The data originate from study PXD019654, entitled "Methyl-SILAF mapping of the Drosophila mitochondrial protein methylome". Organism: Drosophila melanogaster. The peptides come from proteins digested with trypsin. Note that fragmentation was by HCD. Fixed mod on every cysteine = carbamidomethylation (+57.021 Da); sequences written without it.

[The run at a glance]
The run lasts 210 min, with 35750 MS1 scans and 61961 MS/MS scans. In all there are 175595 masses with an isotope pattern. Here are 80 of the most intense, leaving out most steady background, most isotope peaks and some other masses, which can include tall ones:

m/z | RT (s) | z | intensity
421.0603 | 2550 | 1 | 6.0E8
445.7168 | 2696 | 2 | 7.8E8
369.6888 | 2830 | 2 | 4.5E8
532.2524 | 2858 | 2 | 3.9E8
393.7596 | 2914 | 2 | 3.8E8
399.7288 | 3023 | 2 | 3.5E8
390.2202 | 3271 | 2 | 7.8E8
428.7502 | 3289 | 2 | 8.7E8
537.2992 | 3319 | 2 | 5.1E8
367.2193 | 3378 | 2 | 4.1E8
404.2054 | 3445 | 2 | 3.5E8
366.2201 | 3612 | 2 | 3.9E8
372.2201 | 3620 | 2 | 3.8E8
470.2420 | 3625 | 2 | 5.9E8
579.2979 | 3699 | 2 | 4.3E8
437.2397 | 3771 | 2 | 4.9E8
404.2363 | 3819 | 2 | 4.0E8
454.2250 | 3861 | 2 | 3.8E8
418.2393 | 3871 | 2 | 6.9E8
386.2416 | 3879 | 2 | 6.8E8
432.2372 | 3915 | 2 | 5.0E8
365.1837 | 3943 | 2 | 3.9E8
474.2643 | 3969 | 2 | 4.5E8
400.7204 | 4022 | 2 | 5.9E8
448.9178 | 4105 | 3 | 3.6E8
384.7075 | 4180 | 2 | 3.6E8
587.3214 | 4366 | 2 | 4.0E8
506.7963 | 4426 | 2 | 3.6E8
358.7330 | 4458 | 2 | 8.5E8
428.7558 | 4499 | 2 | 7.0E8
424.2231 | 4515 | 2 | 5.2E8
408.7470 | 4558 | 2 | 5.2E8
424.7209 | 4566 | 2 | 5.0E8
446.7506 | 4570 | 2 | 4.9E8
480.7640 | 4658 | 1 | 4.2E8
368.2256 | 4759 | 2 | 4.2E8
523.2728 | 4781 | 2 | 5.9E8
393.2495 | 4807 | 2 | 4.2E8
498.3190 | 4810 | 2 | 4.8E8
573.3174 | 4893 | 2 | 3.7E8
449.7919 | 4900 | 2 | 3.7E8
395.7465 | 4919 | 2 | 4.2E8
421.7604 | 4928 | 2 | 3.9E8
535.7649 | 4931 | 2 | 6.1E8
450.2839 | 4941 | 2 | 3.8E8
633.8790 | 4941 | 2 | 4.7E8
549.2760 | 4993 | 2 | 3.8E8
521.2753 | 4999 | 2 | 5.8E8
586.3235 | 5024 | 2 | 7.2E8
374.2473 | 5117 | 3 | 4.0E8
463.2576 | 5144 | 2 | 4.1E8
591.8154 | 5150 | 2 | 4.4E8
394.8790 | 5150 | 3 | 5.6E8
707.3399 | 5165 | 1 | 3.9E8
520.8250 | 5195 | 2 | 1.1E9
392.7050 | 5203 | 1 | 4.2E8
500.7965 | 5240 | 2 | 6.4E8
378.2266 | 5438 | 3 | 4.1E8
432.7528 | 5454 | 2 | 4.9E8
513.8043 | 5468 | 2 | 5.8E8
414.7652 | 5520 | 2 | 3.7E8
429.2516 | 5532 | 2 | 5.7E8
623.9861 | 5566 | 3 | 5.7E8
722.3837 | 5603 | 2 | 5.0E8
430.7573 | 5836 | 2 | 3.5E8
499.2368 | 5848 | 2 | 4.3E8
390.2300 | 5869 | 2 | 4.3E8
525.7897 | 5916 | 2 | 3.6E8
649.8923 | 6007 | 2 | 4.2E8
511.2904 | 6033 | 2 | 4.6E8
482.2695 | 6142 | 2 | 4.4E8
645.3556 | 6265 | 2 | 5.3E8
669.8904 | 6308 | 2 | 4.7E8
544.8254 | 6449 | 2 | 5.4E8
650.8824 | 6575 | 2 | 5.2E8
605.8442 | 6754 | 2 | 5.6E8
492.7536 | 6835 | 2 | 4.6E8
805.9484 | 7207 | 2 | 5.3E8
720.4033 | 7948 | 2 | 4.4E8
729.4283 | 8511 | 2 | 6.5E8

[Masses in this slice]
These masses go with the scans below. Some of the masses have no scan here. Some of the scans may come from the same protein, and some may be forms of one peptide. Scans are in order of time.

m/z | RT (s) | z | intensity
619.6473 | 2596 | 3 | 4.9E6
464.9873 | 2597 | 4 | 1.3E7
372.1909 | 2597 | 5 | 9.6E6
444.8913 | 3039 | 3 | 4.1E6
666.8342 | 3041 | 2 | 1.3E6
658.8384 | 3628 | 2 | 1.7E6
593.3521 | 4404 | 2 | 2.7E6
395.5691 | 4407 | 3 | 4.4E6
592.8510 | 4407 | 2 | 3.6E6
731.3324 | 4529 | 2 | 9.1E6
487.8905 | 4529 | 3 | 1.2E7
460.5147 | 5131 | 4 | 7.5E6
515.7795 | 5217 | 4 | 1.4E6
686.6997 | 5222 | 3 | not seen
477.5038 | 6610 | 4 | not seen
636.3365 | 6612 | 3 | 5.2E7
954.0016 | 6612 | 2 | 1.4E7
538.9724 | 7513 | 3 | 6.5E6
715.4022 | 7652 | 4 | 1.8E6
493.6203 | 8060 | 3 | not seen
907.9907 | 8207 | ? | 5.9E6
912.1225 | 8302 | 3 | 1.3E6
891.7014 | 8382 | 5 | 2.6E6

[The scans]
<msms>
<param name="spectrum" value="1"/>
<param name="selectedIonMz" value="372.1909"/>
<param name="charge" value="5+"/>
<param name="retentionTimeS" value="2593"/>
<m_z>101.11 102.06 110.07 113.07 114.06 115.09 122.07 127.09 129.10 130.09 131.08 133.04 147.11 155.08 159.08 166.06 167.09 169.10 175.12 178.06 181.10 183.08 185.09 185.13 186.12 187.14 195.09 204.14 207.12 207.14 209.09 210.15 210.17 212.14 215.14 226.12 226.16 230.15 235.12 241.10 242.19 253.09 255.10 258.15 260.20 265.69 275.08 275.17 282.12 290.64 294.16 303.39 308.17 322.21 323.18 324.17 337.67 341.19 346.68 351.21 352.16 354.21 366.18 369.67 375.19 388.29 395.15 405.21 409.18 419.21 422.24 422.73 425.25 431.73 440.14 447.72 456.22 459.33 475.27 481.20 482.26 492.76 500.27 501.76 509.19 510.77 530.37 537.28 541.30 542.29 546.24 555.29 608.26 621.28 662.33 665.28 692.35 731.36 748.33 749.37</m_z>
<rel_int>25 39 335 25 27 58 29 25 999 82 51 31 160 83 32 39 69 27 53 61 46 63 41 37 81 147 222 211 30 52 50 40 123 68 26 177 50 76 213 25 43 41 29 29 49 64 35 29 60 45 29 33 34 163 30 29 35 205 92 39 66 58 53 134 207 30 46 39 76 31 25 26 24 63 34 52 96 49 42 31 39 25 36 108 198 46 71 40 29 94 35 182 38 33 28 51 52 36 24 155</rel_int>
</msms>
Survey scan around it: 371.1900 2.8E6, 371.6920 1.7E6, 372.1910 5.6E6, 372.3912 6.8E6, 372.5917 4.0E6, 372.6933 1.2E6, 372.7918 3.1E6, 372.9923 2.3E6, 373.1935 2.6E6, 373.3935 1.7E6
Peptide call: TKPHCNVGTIGHVDHGK
Conf.: very high, 99%
From: Elongation factor Tu (mEFTu1, A1Z9E3)
Annotated peaks: 101.11 = imm. K, 110.07 = imm. H, 129.10 = y1-H2O, 130.09 = y1-NH3, 133.04 = imm. C(cam), 147.11 = y1, 186.12 = y2-H2O, 204.14 = y2, 212.14 = b2-H2O, 230.15 = b2, 258.15 = int(VGT), 294.16 = int(GHV), 308.17 = int(IGH), 323.18 = y3-H2O, 324.17 = y3-NH3, 337.67 = y6-H2O²⁺, 341.19 = y3, 346.68 = y6²⁺, 352.16 = int(HVD), 366.18 = y7-H2O²⁺, 369.67 = b6²⁺, 375.19 = y7²⁺, 395.15 = int(PHC), 409.18 = int(GHVD), 419.21 = b7²⁺, 422.73 = y8-H2O²⁺, 431.73 = y8²⁺, 447.72 = b8²⁺, 456.22 = y4, 501.76 = y10-H2O²⁺, 509.19 = int(PHCN), 510.77 = y10²⁺, 537.28 = y5-H2O, 555.29 = y5, 608.26 = int(PHCNV), 665.28 = int(PHCNVG), 692.35 = y6, 731.36 = y7-H2O, 749.37 = y7

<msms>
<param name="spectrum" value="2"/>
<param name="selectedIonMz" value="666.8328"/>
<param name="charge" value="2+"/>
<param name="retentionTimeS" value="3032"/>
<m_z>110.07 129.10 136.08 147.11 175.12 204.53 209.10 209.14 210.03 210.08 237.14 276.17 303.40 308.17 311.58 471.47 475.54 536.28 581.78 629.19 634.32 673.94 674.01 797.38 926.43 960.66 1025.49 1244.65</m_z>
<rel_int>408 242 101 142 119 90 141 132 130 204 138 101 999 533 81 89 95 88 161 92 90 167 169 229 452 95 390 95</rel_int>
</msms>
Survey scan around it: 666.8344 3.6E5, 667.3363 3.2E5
Peptide call: VAHVEYQTETR
Conf.: very high, 99%
From: Elongation factor Tu (mEFTu1, A1Z9E3)
Annotated peaks: 110.07 = imm. H, 136.08 = imm. Y, 175.12 = y1, 209.10 = int(AH), 209.14 = int(HV-CO), 237.14 = int(HV), 276.17 = y2, 308.17 = b3, 536.28 = b5, 581.78 = y9²⁺, 634.32 = y5, 797.38 = y6, 926.43 = y7, 1025.49 = y8

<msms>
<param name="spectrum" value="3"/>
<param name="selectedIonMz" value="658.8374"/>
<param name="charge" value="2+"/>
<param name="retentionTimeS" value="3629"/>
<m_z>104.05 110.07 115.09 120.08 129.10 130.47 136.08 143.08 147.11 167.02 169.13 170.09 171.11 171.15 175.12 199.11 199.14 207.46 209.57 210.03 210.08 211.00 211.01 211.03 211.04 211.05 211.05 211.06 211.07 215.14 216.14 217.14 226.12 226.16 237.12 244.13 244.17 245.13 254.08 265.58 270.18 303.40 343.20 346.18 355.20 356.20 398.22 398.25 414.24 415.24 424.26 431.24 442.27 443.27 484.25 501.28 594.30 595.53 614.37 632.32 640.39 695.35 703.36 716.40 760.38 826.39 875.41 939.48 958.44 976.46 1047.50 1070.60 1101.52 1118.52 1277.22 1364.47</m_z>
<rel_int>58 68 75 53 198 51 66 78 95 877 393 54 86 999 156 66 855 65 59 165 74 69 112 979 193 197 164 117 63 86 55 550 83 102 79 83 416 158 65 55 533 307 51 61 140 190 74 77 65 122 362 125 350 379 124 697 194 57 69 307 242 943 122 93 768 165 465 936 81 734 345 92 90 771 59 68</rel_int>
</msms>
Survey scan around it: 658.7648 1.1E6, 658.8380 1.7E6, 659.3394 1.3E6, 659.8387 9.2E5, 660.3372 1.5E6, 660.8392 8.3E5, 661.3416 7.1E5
Peptide call: VVAATDGAMPQTR
Conf.: very high, 99%
From: Elongation factor Tu (mEFTu1, A1Z9E3)
Annotated peaks: 104.05 = imm. M, 115.09 = int(AA-CO), 143.08 = int(AA), 171.11 = int(VA), 171.15 = a2, 175.12 = y1, 199.14 = b2, 226.12 = int(PQ), 244.13 = int(AAT), 270.18 = b3, 343.20 = int(VAAT), 424.26 = b5-H2O, 442.27 = b5, 484.25 = y4-NH3, 501.28 = y4, 632.32 = y5, 703.36 = y6, 760.38 = y7, 875.41 = y8, 958.44 = y9-H2O, 976.46 = y9, 1047.50 = y10, 1118.52 = y11

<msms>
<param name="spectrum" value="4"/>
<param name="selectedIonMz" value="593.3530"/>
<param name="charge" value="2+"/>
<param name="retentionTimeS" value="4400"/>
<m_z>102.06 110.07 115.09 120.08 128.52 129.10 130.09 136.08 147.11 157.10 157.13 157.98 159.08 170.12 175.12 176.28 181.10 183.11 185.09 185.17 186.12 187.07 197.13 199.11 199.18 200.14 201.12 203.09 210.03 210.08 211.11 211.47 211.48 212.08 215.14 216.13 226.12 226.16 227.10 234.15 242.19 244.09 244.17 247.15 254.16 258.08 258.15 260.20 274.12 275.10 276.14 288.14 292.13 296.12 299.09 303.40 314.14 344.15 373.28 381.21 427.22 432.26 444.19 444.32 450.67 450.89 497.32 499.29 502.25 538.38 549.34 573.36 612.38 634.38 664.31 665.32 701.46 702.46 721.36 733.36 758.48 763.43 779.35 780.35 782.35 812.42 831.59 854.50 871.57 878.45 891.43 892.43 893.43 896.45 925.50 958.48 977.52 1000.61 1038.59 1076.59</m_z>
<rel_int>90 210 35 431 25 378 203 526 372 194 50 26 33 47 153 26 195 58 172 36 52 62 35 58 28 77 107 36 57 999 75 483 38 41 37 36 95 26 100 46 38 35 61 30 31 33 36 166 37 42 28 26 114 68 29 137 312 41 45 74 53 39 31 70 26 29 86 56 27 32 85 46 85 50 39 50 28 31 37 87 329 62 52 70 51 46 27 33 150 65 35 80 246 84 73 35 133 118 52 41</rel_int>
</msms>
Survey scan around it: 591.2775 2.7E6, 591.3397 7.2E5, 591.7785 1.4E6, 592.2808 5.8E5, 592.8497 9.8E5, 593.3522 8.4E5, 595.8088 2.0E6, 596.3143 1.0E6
Peptide call: SPEIGKEAILK via the M+1 peak
Conf.: very high, 99%
From: Elongation factor Tu (mEFTu1, A1Z9E3)
Annotated peaks: 102.06 = imm. E, 129.10 = y1-H2O, 130.09 = y1-NH3, 147.11 = y1, 157.10 = a2, 185.09 = b2, 242.19 = y2-H2O, 260.20 = y2, 296.12 = b3-H2O, 314.14 = b3, 373.28 = y3, 427.22 = b4, 444.32 = y4, 549.34 = y10²⁺, 573.36 = y5, 701.46 = y6, 702.46 = y6 13C, 758.48 = y7, 812.42 = b8, 871.57 = y8, 925.50 = b9, 1000.61 = y9, 1038.59 = b10

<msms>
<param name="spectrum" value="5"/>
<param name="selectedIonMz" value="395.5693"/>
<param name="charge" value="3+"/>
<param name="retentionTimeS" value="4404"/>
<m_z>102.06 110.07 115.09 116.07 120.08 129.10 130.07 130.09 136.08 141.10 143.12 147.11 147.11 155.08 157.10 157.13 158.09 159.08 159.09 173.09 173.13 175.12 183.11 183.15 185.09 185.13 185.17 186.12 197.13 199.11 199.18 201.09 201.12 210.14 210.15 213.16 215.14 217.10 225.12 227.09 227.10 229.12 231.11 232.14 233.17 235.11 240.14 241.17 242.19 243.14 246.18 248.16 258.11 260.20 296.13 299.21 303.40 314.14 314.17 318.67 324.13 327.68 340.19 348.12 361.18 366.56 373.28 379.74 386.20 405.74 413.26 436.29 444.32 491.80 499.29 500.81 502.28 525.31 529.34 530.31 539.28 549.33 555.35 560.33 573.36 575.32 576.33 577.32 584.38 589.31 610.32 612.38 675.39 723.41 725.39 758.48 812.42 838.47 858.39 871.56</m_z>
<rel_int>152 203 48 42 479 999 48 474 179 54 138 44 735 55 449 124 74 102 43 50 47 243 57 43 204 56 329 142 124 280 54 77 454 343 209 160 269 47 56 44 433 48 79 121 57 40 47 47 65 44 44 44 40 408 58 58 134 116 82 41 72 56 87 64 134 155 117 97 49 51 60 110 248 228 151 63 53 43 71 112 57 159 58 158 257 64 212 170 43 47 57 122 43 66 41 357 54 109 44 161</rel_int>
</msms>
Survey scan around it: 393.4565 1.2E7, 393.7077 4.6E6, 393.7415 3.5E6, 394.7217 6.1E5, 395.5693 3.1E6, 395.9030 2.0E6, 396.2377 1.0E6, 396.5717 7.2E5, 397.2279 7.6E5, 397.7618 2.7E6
Peptide call: SPEIGKEAILK
Conf.: very high, 99%
From: Elongation factor Tu (mEFTu1, A1Z9E3)
Annotated peaks: 102.06 = imm. E, 129.10 = y1-H2O, 130.09 = y1-NH3, 147.11 = y1, 157.10 = a2, 185.09 = b2, 242.19 = y2-H2O, 260.20 = y2, 296.13 = b3-H2O, 299.21 = int(IGK), 314.14 = b3, 314.17 = int(EAI), 340.19 = int(PEI), 366.56 = y10³⁺, 373.28 = y3, 379.74 = y7²⁺, 386.20 = int(GKEA), 436.29 = y8²⁺, 444.32 = y4, 491.80 = y9-H2O²⁺, 500.81 = y9²⁺, 525.31 = int(PEIGK), 549.33 = y10²⁺, 555.35 = y5-H2O, 573.36 = y5, 758.48 = y7, 812.42 = b8, 871.56 = y8

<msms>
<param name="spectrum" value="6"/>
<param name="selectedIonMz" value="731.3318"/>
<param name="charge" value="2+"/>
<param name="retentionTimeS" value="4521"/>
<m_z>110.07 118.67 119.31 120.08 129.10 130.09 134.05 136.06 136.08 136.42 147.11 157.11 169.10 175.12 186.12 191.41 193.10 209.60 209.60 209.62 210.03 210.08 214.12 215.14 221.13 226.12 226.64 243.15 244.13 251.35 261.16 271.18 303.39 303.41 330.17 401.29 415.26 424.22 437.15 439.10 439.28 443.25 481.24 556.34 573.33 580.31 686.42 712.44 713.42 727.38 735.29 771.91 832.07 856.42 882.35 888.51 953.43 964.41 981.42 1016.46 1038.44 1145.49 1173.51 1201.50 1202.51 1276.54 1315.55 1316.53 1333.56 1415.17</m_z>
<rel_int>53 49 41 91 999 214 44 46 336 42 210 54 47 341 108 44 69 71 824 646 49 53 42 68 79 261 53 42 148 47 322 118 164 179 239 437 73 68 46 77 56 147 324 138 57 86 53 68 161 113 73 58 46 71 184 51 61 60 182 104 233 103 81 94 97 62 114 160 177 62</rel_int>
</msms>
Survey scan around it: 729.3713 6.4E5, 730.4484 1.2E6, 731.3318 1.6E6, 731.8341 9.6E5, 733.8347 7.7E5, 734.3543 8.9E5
Peptide call: KGMECEFVGYNK
Conf.: very high, 99%
From: Elongation factor Tu (mEFTu1, A1Z9E3)
Annotated peaks: 120.08 = imm. F, 129.10 = y1-H2O, 130.09 = y1-NH3, 136.08 = imm. Y, 147.11 = y1, 169.10 = b2-NH3, 186.12 = b2, 243.15 = y2-H2O, 244.13 = y2-NH3, 261.16 = y2, 424.22 = y3, 437.15 = int(CEF), 481.24 = y4, 580.31 = y5, 727.38 = y6, 735.29 = b6, 856.42 = y7, 882.35 = b7, 953.43 = a8, 981.42 = b8, 1016.46 = y8, 1038.44 = b9, 1145.49 = y9, 1173.51 = a10, 1201.50 = b10, 1202.51 = b10 13C, 1276.54 = y10, 1315.55 = b11, 1316.53 = y11-NH3, 1333.56 = y11

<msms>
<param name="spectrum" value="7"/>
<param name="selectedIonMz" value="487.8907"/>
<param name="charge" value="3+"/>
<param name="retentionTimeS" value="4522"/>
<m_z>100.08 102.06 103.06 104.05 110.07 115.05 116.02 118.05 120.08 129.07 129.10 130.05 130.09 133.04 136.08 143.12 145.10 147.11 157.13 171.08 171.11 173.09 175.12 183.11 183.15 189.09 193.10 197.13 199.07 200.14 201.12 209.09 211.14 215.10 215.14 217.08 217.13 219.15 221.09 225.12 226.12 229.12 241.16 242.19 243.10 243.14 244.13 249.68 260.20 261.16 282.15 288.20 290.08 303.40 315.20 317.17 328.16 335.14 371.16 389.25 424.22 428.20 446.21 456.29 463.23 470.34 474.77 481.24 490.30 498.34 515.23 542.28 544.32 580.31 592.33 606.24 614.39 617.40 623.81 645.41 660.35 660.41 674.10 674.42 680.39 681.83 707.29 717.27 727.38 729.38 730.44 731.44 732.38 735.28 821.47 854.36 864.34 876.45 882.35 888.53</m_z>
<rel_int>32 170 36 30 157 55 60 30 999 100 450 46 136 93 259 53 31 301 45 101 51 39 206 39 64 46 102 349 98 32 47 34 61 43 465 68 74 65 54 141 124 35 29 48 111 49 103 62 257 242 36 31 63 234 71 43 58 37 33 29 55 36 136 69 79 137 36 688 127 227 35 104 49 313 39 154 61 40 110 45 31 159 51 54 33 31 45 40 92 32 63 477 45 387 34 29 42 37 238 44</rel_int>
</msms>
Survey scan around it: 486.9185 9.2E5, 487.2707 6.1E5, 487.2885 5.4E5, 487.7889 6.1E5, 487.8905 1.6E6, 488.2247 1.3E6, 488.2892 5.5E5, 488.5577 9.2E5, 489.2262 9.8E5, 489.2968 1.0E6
The same neutral mass as scan 6, in a different charge state and at about the same time. The peaks in common include scan 6's b6, b7, y1, y2, y3, y4, y5 and y6.
Peptide call: KGMECEFVGYNK
Conf.: very high, 99%
From: Elongation factor Tu (mEFTu1, A1Z9E3)
Annotated peaks: 102.06 = imm. E, 104.05 = imm. M, 120.08 = imm. F, 129.10 = y1-H2O, 130.09 = y1-NH3, 133.04 = imm. C(cam), 136.08 = imm. Y, 147.11 = y1, 244.13 = y2-NH3, 261.16 = y2, 282.15 = y5-NH3²⁺, 317.17 = b3, 335.14 = int(GYN), 424.22 = y3, 428.20 = b4-H2O, 446.21 = b4, 463.23 = y4-H2O, 481.24 = y4, 580.31 = y5, 606.24 = b5, 707.29 = a6, 717.27 = b6-H2O, 727.38 = y6, 735.28 = b6, 854.36 = a7, 864.34 = b7-H2O, 882.35 = b7

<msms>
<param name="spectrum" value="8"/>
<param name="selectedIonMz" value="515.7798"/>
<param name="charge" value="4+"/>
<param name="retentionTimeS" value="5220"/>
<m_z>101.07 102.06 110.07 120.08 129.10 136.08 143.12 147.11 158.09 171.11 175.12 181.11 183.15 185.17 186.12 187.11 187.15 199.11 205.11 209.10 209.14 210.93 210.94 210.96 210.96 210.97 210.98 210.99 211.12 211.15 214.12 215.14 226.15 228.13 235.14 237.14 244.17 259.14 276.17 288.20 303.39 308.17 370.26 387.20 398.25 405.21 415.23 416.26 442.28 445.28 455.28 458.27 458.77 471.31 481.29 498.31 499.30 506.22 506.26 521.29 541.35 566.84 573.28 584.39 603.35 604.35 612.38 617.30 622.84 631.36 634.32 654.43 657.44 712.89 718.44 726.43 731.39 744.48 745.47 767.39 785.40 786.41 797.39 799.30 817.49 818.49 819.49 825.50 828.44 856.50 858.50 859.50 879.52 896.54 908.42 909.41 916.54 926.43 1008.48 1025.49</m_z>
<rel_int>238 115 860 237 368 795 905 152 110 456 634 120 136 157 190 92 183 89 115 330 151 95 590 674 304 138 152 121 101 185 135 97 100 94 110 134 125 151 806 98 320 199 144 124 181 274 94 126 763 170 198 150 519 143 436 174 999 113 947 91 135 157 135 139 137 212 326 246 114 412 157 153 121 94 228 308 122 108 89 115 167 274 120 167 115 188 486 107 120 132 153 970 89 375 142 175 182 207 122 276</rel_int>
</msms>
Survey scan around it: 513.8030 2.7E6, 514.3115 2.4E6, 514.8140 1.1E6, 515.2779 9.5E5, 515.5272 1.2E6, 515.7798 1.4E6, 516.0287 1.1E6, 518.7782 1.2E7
Peptide call: ARGITINVAHVEYQTETR via the M+2 peak
Conf.: very high, 99%
From: Elongation factor Tu (mEFTu1, A1Z9E3)
Annotated peaks: 101.07 = imm. Q, 102.06 = imm. E, 110.07 = imm. H, 136.08 = imm. Y, 143.12 = int(GI-CO), 158.09 = y1-NH3, 171.11 = int(GI), 175.12 = y1, 181.11 = int(AH-CO), 186.12 = int(NV-CO), 187.15 = int(IT-CO), 209.10 = int(AH), 209.14 = int(HV-CO), 211.12 = b2-NH3, 214.12 = int(NV), 215.14 = int(IT), 228.13 = int(IN), 237.14 = int(HV), 259.14 = y2-NH3, 276.17 = y2, 308.17 = int(VAH), 370.26 = a4, 387.20 = y3-H2O, 398.25 = b4, 405.21 = y3, 471.31 = a5, 481.29 = b5-H2O, 499.30 = b5, 506.26 = y4, 566.84 = b11²⁺, 584.39 = a6, 612.38 = b6, 617.30 = y10²⁺, 622.84 = b12-NH3²⁺, 631.36 = b12²⁺, 634.32 = y5, 712.89 = b13²⁺, 726.43 = b7, 797.39 = y6, 825.50 = b8, 896.54 = b9, 908.42 = y7-H2O, 909.41 = y7-NH3, 926.43 = y7, 1025.49 = y8

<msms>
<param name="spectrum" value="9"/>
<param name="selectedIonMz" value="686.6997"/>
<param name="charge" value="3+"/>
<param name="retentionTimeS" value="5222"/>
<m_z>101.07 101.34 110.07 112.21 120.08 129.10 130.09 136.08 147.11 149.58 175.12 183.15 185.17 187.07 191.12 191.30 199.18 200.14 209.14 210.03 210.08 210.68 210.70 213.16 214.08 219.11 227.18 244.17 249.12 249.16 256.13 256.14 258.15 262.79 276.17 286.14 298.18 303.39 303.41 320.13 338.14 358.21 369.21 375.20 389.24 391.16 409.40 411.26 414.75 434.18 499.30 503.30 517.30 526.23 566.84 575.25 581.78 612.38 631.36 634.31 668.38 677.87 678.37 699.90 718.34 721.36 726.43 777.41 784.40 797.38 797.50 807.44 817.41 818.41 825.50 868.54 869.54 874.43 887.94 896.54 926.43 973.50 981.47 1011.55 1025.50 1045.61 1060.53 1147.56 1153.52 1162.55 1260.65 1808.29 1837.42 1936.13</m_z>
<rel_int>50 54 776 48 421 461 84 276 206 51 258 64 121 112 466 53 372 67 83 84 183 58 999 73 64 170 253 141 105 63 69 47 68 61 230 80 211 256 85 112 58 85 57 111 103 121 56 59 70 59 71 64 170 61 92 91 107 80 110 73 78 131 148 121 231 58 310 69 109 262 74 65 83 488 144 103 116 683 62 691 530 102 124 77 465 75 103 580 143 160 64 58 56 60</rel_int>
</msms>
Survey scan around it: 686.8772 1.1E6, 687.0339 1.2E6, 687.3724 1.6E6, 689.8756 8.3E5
Compared with scan 2, the neutral mass is about 725.43 Da heavier. Shared peaks include scan 2's y1, y2, y5, y6, y7, y8 and y9²⁺.
Peptide call: ARGITINVAHVEYQTETR
Conf.: very high, 99%
From: Elongation factor Tu (mEFTu1, A1Z9E3)
Annotated peaks: 101.07 = imm. Q, 110.07 = imm. H, 136.08 = imm. Y, 175.12 = y1, 191.12 = b4-NH3²⁺, 276.17 = y2, 499.30 = b5, 517.30 = b10²⁺, 566.84 = b11²⁺, 581.78 = y9²⁺, 612.38 = b6, 631.36 = b12²⁺, 634.31 = y5, 726.43 = b7, 797.38 = y6, 797.50 = a8, 825.50 = b8, 868.54 = a9, 896.54 = b9, 926.43 = y7, 1025.50 = y8, 1162.55 = y9
Likely also present: ILSSVGVEVDAER [z=2] - 227.18 = b2, 375.20 = y3, 718.34 = y6, 817.41 = y7, 874.43 = y8, 973.50 = y9, 1060.53 = y10, 1147.56 = y11, 1260.65 = y12

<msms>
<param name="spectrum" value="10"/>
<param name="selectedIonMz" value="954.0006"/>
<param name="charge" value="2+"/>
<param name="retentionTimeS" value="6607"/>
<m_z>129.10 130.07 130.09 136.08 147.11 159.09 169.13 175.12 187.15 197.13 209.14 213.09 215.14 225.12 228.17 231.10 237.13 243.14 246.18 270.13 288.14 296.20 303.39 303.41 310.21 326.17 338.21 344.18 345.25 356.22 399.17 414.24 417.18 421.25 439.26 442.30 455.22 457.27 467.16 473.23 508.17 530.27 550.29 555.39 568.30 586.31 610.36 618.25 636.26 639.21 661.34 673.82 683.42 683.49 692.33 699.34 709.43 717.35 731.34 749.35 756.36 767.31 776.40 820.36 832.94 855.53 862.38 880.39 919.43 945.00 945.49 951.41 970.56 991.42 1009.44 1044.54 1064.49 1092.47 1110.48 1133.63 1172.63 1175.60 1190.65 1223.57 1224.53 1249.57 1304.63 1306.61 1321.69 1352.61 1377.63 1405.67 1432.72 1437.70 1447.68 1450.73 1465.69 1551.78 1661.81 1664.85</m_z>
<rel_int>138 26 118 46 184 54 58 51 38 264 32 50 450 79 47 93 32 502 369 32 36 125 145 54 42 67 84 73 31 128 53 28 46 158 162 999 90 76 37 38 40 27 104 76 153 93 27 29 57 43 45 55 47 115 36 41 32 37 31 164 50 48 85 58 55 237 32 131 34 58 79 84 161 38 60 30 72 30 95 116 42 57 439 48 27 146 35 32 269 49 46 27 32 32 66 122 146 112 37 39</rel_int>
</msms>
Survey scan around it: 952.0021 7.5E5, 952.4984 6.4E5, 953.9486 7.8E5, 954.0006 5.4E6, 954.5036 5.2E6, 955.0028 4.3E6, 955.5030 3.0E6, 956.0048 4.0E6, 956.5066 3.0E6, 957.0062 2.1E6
Peptide call: ELLTEMGYDGDKIPVVK
Conf.: very high, 99%
From: Elongation factor Tu (mEFTu1, A1Z9E3)
Annotated peaks: 129.10 = y1-H2O, 130.09 = y1-NH3, 136.08 = imm. Y, 147.11 = y1, 169.13 = int(PV-CO), 197.13 = int(PV), 213.09 = int(TE-H2O), 215.14 = a2, 225.12 = b2-H2O, 228.17 = y2-H2O, 231.10 = int(TE), 243.14 = b2, 246.18 = y2, 296.20 = int(PVV), 310.21 = int(IPV), 326.17 = int(LTE-H2O), 338.21 = b3-H2O, 344.18 = int(LTE), 345.25 = y3, 356.22 = b3, 414.24 = int(GDKI), 439.26 = b4-H2O, 442.30 = y4, 457.27 = b4, 467.16 = int(MGYD), 555.39 = y5, 568.30 = b5-H2O, 586.31 = b5, 661.34 = y12²⁺, 683.49 = y6, 699.34 = b6-H2O, 717.35 = b6, 756.36 = b7-H2O, 776.40 = y14²⁺, 832.94 = y15²⁺, 855.53 = y8, 919.43 = b8-H2O, 945.00 = precursor-H2O²⁺, 945.49 = precursor-NH3²⁺, 970.56 = y9, 1133.63 = y10, 1172.63 = y11-H2O, 1190.65 = y11, 1321.69 = y12, 1352.61 = b12, 1432.72 = y13-H2O, 1437.70 = a13, 1447.68 = b13-H2O, 1450.73 = y13, 1465.69 = b13, 1551.78 = y14, 1661.81 = b15, 1664.85 = y15

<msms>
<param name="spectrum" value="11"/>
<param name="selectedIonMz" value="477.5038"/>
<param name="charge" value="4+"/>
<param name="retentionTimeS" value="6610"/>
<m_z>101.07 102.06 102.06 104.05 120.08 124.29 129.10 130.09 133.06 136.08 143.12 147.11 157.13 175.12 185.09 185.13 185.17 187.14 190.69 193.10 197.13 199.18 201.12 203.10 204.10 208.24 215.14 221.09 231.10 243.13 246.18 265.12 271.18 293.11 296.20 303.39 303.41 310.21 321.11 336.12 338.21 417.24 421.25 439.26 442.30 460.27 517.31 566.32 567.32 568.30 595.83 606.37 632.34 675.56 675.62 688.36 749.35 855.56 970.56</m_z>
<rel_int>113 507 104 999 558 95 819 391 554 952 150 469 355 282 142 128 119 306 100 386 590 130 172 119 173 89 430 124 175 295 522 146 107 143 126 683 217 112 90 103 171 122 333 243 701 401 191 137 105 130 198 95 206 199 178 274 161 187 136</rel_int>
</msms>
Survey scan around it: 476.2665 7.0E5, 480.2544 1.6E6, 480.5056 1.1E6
Same neutral mass as scan 10, in a different charge state and at about the same time. Shared peaks include that scan's b2, y1, y2, y4 and y9.
Peptide call: ELLTEMGYDGDKIPVVK
Conf.: high, 90%
From: Elongation factor Tu (mEFTu1, A1Z9E3)
Annotated peaks: 102.06 = a1, 104.05 = imm. M, 129.10 = y1-H2O, 130.09 = y1-NH3, 136.08 = imm. Y, 147.11 = y1, 215.14 = a2, 243.13 = b2, 246.18 = y2, 296.20 = int(PVV), 310.21 = int(IPV), 336.12 = int(GYD), 338.21 = b3-H2O, 439.26 = b4-H2O, 442.30 = y4, 567.32 = y10²⁺, 568.30 = b5-H2O, 595.83 = y11²⁺, 970.56 = y9

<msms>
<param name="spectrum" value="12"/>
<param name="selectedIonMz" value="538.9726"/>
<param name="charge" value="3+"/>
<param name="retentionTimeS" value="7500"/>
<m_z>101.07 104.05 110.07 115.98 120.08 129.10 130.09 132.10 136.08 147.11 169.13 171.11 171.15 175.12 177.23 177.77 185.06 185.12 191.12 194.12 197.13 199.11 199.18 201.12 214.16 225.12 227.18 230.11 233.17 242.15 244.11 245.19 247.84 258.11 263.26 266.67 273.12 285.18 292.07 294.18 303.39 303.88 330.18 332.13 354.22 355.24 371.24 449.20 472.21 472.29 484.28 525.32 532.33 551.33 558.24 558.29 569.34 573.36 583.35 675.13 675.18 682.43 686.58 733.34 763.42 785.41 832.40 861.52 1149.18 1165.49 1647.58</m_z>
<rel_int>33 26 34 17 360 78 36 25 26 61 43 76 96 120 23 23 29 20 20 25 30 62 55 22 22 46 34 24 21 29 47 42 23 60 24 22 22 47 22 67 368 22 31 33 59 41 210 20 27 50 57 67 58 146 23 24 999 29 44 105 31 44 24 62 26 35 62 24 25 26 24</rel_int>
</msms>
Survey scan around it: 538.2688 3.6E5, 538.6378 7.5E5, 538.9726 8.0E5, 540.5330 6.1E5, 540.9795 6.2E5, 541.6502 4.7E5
Peptide call: LLQEVDSFIPTPVR via the M+1 peak
Conf.: very high, 99%
From: Elongation factor Tu (mEFTu1, A1Z9E3)
Annotated peaks: 101.07 = imm. Q, 120.08 = imm. F, 169.13 = int(PV-CO), 171.11 = int(PT-CO), 175.12 = y1, 197.13 = int(PV), 199.11 = int(PT), 199.18 = a2, 214.16 = int(LQ-CO), 227.18 = b2, 230.11 = int(QE-CO), 242.15 = int(LQ), 258.11 = int(QE), 285.18 = y5²⁺, 354.22 = y3-NH3, 355.24 = b3, 371.24 = y3, 449.20 = int(VDSF), 472.21 = int(QEVD), 472.29 = y4, 484.28 = b4, 551.33 = y5-H2O, 569.34 = y5, 583.35 = b5, 682.43 = y6, 785.41 = b7

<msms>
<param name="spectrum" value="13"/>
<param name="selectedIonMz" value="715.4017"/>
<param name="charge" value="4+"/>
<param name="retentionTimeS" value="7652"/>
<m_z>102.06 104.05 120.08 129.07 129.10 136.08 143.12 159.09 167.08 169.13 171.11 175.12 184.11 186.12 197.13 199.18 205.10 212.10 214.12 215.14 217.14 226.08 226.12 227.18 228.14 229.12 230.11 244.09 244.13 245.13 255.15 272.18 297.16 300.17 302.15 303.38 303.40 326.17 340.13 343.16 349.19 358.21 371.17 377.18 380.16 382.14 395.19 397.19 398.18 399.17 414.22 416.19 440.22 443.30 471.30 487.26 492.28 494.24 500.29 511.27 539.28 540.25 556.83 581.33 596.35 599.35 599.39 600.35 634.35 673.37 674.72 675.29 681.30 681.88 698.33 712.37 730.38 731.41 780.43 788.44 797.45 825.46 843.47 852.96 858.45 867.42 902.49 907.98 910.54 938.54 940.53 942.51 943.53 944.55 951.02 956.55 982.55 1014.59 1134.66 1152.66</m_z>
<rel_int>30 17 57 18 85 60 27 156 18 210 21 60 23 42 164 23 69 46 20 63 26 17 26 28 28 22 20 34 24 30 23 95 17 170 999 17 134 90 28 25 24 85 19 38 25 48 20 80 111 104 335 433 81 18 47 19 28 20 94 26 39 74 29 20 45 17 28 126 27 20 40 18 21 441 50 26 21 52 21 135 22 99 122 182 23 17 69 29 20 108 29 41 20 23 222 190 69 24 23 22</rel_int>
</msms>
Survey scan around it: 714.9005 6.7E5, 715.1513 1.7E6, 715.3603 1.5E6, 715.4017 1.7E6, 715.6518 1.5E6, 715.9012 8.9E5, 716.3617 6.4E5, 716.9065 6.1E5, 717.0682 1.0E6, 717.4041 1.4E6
Peptide call: ELDKPFLLPVENVYSIPGRGTVVTGR via the M+2 peak
Conf.: high, 90%
From: Elongation factor Tu (mEFTu1, A1Z9E3)
Annotated peaks: 102.06 = a1, 120.08 = imm. F, 136.08 = imm. Y, 175.12 = y1, 215.14 = a2, 326.17 = int(PVE), 343.16 = int(VEN), 358.21 = int(PFL), 377.18 = int(NVY), 440.22 = int(PVEN), 471.30 = int(PFLL), 500.29 = y10²⁺, 539.28 = int(PVENV), 556.83 = y11²⁺, 600.35 = y12²⁺, 634.35 = y18³⁺, 673.37 = y13-NH3²⁺, 681.88 = y13²⁺, 712.37 = b6-H2O, 730.38 = b6, 731.41 = y14²⁺, 788.44 = y15²⁺, 825.46 = b7-H2O, 843.47 = b7, 852.96 = y16²⁺, 902.49 = y17²⁺, 938.54 = b8-H2O, 942.51 = y18-NH3²⁺, 951.02 = y18²⁺, 956.55 = b8, 982.55 = y10-NH3, 1134.66 = b10-H2O, 1152.66 = b10

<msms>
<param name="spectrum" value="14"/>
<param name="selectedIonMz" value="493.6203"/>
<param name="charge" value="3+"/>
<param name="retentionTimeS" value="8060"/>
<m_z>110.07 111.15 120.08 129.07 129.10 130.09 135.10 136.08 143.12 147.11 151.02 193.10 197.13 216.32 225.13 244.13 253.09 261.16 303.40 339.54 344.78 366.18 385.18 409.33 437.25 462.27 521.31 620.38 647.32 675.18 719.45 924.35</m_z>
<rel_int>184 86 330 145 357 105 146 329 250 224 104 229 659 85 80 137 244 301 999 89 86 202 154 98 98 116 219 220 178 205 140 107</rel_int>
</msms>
Peptide call: (-17.03)-QIGIDHIVVFINK
Conf.: very high, 99%
From: Elongation factor Tu (mEFTu1, A1Z9E3)
Annotated peaks: 110.07 = imm. H, 120.08 = imm. F, 129.10 = y1-H2O, 130.09 = y1-NH3, 147.11 = y1, 197.13 = a2, 225.13 = b2, 244.13 = y2-NH3, 253.09 = int(DH), 261.16 = y2, 366.18 = int(IDH), 521.31 = y4, 620.38 = y5, 647.32 = b6, 719.45 = y6

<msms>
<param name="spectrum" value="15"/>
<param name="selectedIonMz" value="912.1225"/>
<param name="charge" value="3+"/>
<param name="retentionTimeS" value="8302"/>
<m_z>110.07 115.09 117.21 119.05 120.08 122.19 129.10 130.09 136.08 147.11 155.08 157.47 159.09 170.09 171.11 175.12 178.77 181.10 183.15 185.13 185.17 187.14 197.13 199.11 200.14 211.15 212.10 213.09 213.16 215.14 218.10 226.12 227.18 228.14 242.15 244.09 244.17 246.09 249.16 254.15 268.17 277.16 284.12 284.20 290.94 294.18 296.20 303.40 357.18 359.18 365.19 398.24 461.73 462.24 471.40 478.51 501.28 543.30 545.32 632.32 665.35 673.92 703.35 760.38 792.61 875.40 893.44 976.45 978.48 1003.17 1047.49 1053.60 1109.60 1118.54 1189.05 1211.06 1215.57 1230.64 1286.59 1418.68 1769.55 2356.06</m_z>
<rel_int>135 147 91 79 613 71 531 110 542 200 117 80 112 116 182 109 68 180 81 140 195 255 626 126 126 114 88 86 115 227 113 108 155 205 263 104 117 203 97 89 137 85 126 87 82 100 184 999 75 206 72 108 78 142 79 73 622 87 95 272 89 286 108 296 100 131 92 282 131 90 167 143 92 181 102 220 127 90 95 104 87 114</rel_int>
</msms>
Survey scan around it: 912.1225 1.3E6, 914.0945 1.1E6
Peptide call: NMITGTAQMDGAILVVAATDGAMPQTR via the M+1 peak
Conf.: high, 90%
From: Elongation factor Tu (mEFTu1, A1Z9E3)
Annotated peaks: 175.12 = y1, 218.10 = a2, 246.09 = b2, 359.18 = b3, 501.28 = y4, 632.32 = y5, 703.35 = y6, 760.38 = y7, 875.40 = y8, 976.45 = y9, 1047.49 = y10, 1118.54 = y11, 1286.59 = b13-H2O

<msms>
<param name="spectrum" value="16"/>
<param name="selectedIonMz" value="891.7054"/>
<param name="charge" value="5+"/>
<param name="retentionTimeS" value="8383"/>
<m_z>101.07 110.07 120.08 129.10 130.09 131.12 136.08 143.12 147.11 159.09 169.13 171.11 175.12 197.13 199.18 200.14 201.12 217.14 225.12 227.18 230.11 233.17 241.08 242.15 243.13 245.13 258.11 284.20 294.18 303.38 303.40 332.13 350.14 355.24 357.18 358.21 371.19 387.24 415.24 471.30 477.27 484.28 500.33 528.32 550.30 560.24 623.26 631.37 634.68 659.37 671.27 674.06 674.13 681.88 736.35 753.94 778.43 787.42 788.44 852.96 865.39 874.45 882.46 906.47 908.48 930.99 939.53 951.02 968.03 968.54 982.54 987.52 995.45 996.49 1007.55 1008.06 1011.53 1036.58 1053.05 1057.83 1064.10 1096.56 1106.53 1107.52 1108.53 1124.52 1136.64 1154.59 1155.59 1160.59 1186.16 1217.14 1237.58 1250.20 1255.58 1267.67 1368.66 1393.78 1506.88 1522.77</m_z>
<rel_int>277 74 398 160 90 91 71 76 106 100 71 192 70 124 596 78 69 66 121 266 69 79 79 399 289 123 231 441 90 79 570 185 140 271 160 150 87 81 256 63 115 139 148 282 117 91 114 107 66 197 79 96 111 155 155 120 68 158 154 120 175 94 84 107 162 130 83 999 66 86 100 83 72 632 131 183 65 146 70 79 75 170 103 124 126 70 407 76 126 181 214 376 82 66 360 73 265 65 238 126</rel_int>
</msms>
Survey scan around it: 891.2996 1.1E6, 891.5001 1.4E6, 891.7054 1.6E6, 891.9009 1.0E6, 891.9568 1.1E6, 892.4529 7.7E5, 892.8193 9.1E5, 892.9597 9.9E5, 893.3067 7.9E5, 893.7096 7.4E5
Peptide call: LLQEVDSFIPTPVRELDKPFLLPVENVYSIPGRGTVVTGR via the M+3 peak
Conf.: high, 90%
From: Elongation factor Tu (mEFTu1, A1Z9E3)
Annotated peaks: 101.07 = imm. Q, 120.08 = imm. F, 136.08 = imm. Y, 175.12 = y1, 199.18 = a2, 227.18 = b2, 332.13 = int(DSF-H2O), 350.14 = int(DSF), 355.24 = b3, 357.18 = int(QEV), 358.21 = int(FIP), 371.19 = int(LQE), 471.30 = int(PFLL), 484.28 = b4, 681.88 = y13²⁺, 788.44 = y15²⁺, 852.96 = y16²⁺, 951.02 = y18²⁺, 982.54 = y10-NH3, 1064.10 = y20²⁺, 1186.16 = y22²⁺, 1250.20 = y23²⁺

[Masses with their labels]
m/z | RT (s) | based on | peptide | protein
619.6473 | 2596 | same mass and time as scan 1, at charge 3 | TKPHCNVGTIGHVDHGK | mEFTu1
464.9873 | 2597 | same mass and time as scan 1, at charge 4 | TKPHCNVGTIGHVDHGK | mEFTu1
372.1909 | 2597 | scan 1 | TKPHCNVGTIGHVDHGK | mEFTu1
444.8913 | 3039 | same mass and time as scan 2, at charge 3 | VAHVEYQTETR | mEFTu1
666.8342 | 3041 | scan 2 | VAHVEYQTETR | mEFTu1
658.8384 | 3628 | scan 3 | VVAATDGAMPQTR | mEFTu1
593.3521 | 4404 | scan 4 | SPEIGKEAILK via the M+1 peak | mEFTu1
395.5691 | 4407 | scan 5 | SPEIGKEAILK | mEFTu1
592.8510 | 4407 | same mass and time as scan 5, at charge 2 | SPEIGKEAILK | mEFTu1
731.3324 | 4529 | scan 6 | KGMECEFVGYNK | mEFTu1
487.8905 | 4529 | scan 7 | KGMECEFVGYNK | mEFTu1
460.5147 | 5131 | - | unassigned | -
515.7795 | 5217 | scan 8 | ARGITINVAHVEYQTETR via the M+2 peak | mEFTu1
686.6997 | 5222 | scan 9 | ARGITINVAHVEYQTETR | mEFTu1
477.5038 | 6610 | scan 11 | ELLTEMGYDGDKIPVVK | mEFTu1
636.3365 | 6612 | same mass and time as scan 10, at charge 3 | ELLTEMGYDGDKIPVVK | mEFTu1
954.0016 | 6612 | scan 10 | ELLTEMGYDGDKIPVVK | mEFTu1
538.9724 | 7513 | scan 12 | LLQEVDSFIPTPVR via the M+1 peak | mEFTu1
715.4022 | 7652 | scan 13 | ELDKPFLLPVENVYSIPGRGTVVTGR via the M+2 peak | mEFTu1
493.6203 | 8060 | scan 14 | (-17.03)-QIGIDHIVVFINK | mEFTu1
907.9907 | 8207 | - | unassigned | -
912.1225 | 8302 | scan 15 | NMITGTAQMDGAILVVAATDGAMPQTR via the M+1 peak | mEFTu1
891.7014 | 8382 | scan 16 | LLQEVDSFIPTPVRELDKPFLLPVENVYSIPGRGTVVTGR via the M+3 peak | mEFTu1

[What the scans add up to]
- Scans 1, 2, 3, 4, 5, 6, 7, 8, 9, 10, 11, 12, 13, 14, 15 and 16: 12 peptides of Elongation factor Tu (mEFTu1, A1Z9E3). These scans cover residues 79-95, 128-145, 161-187, 195-207, 225-241, 252-302 and 310-321 of its 489 residues.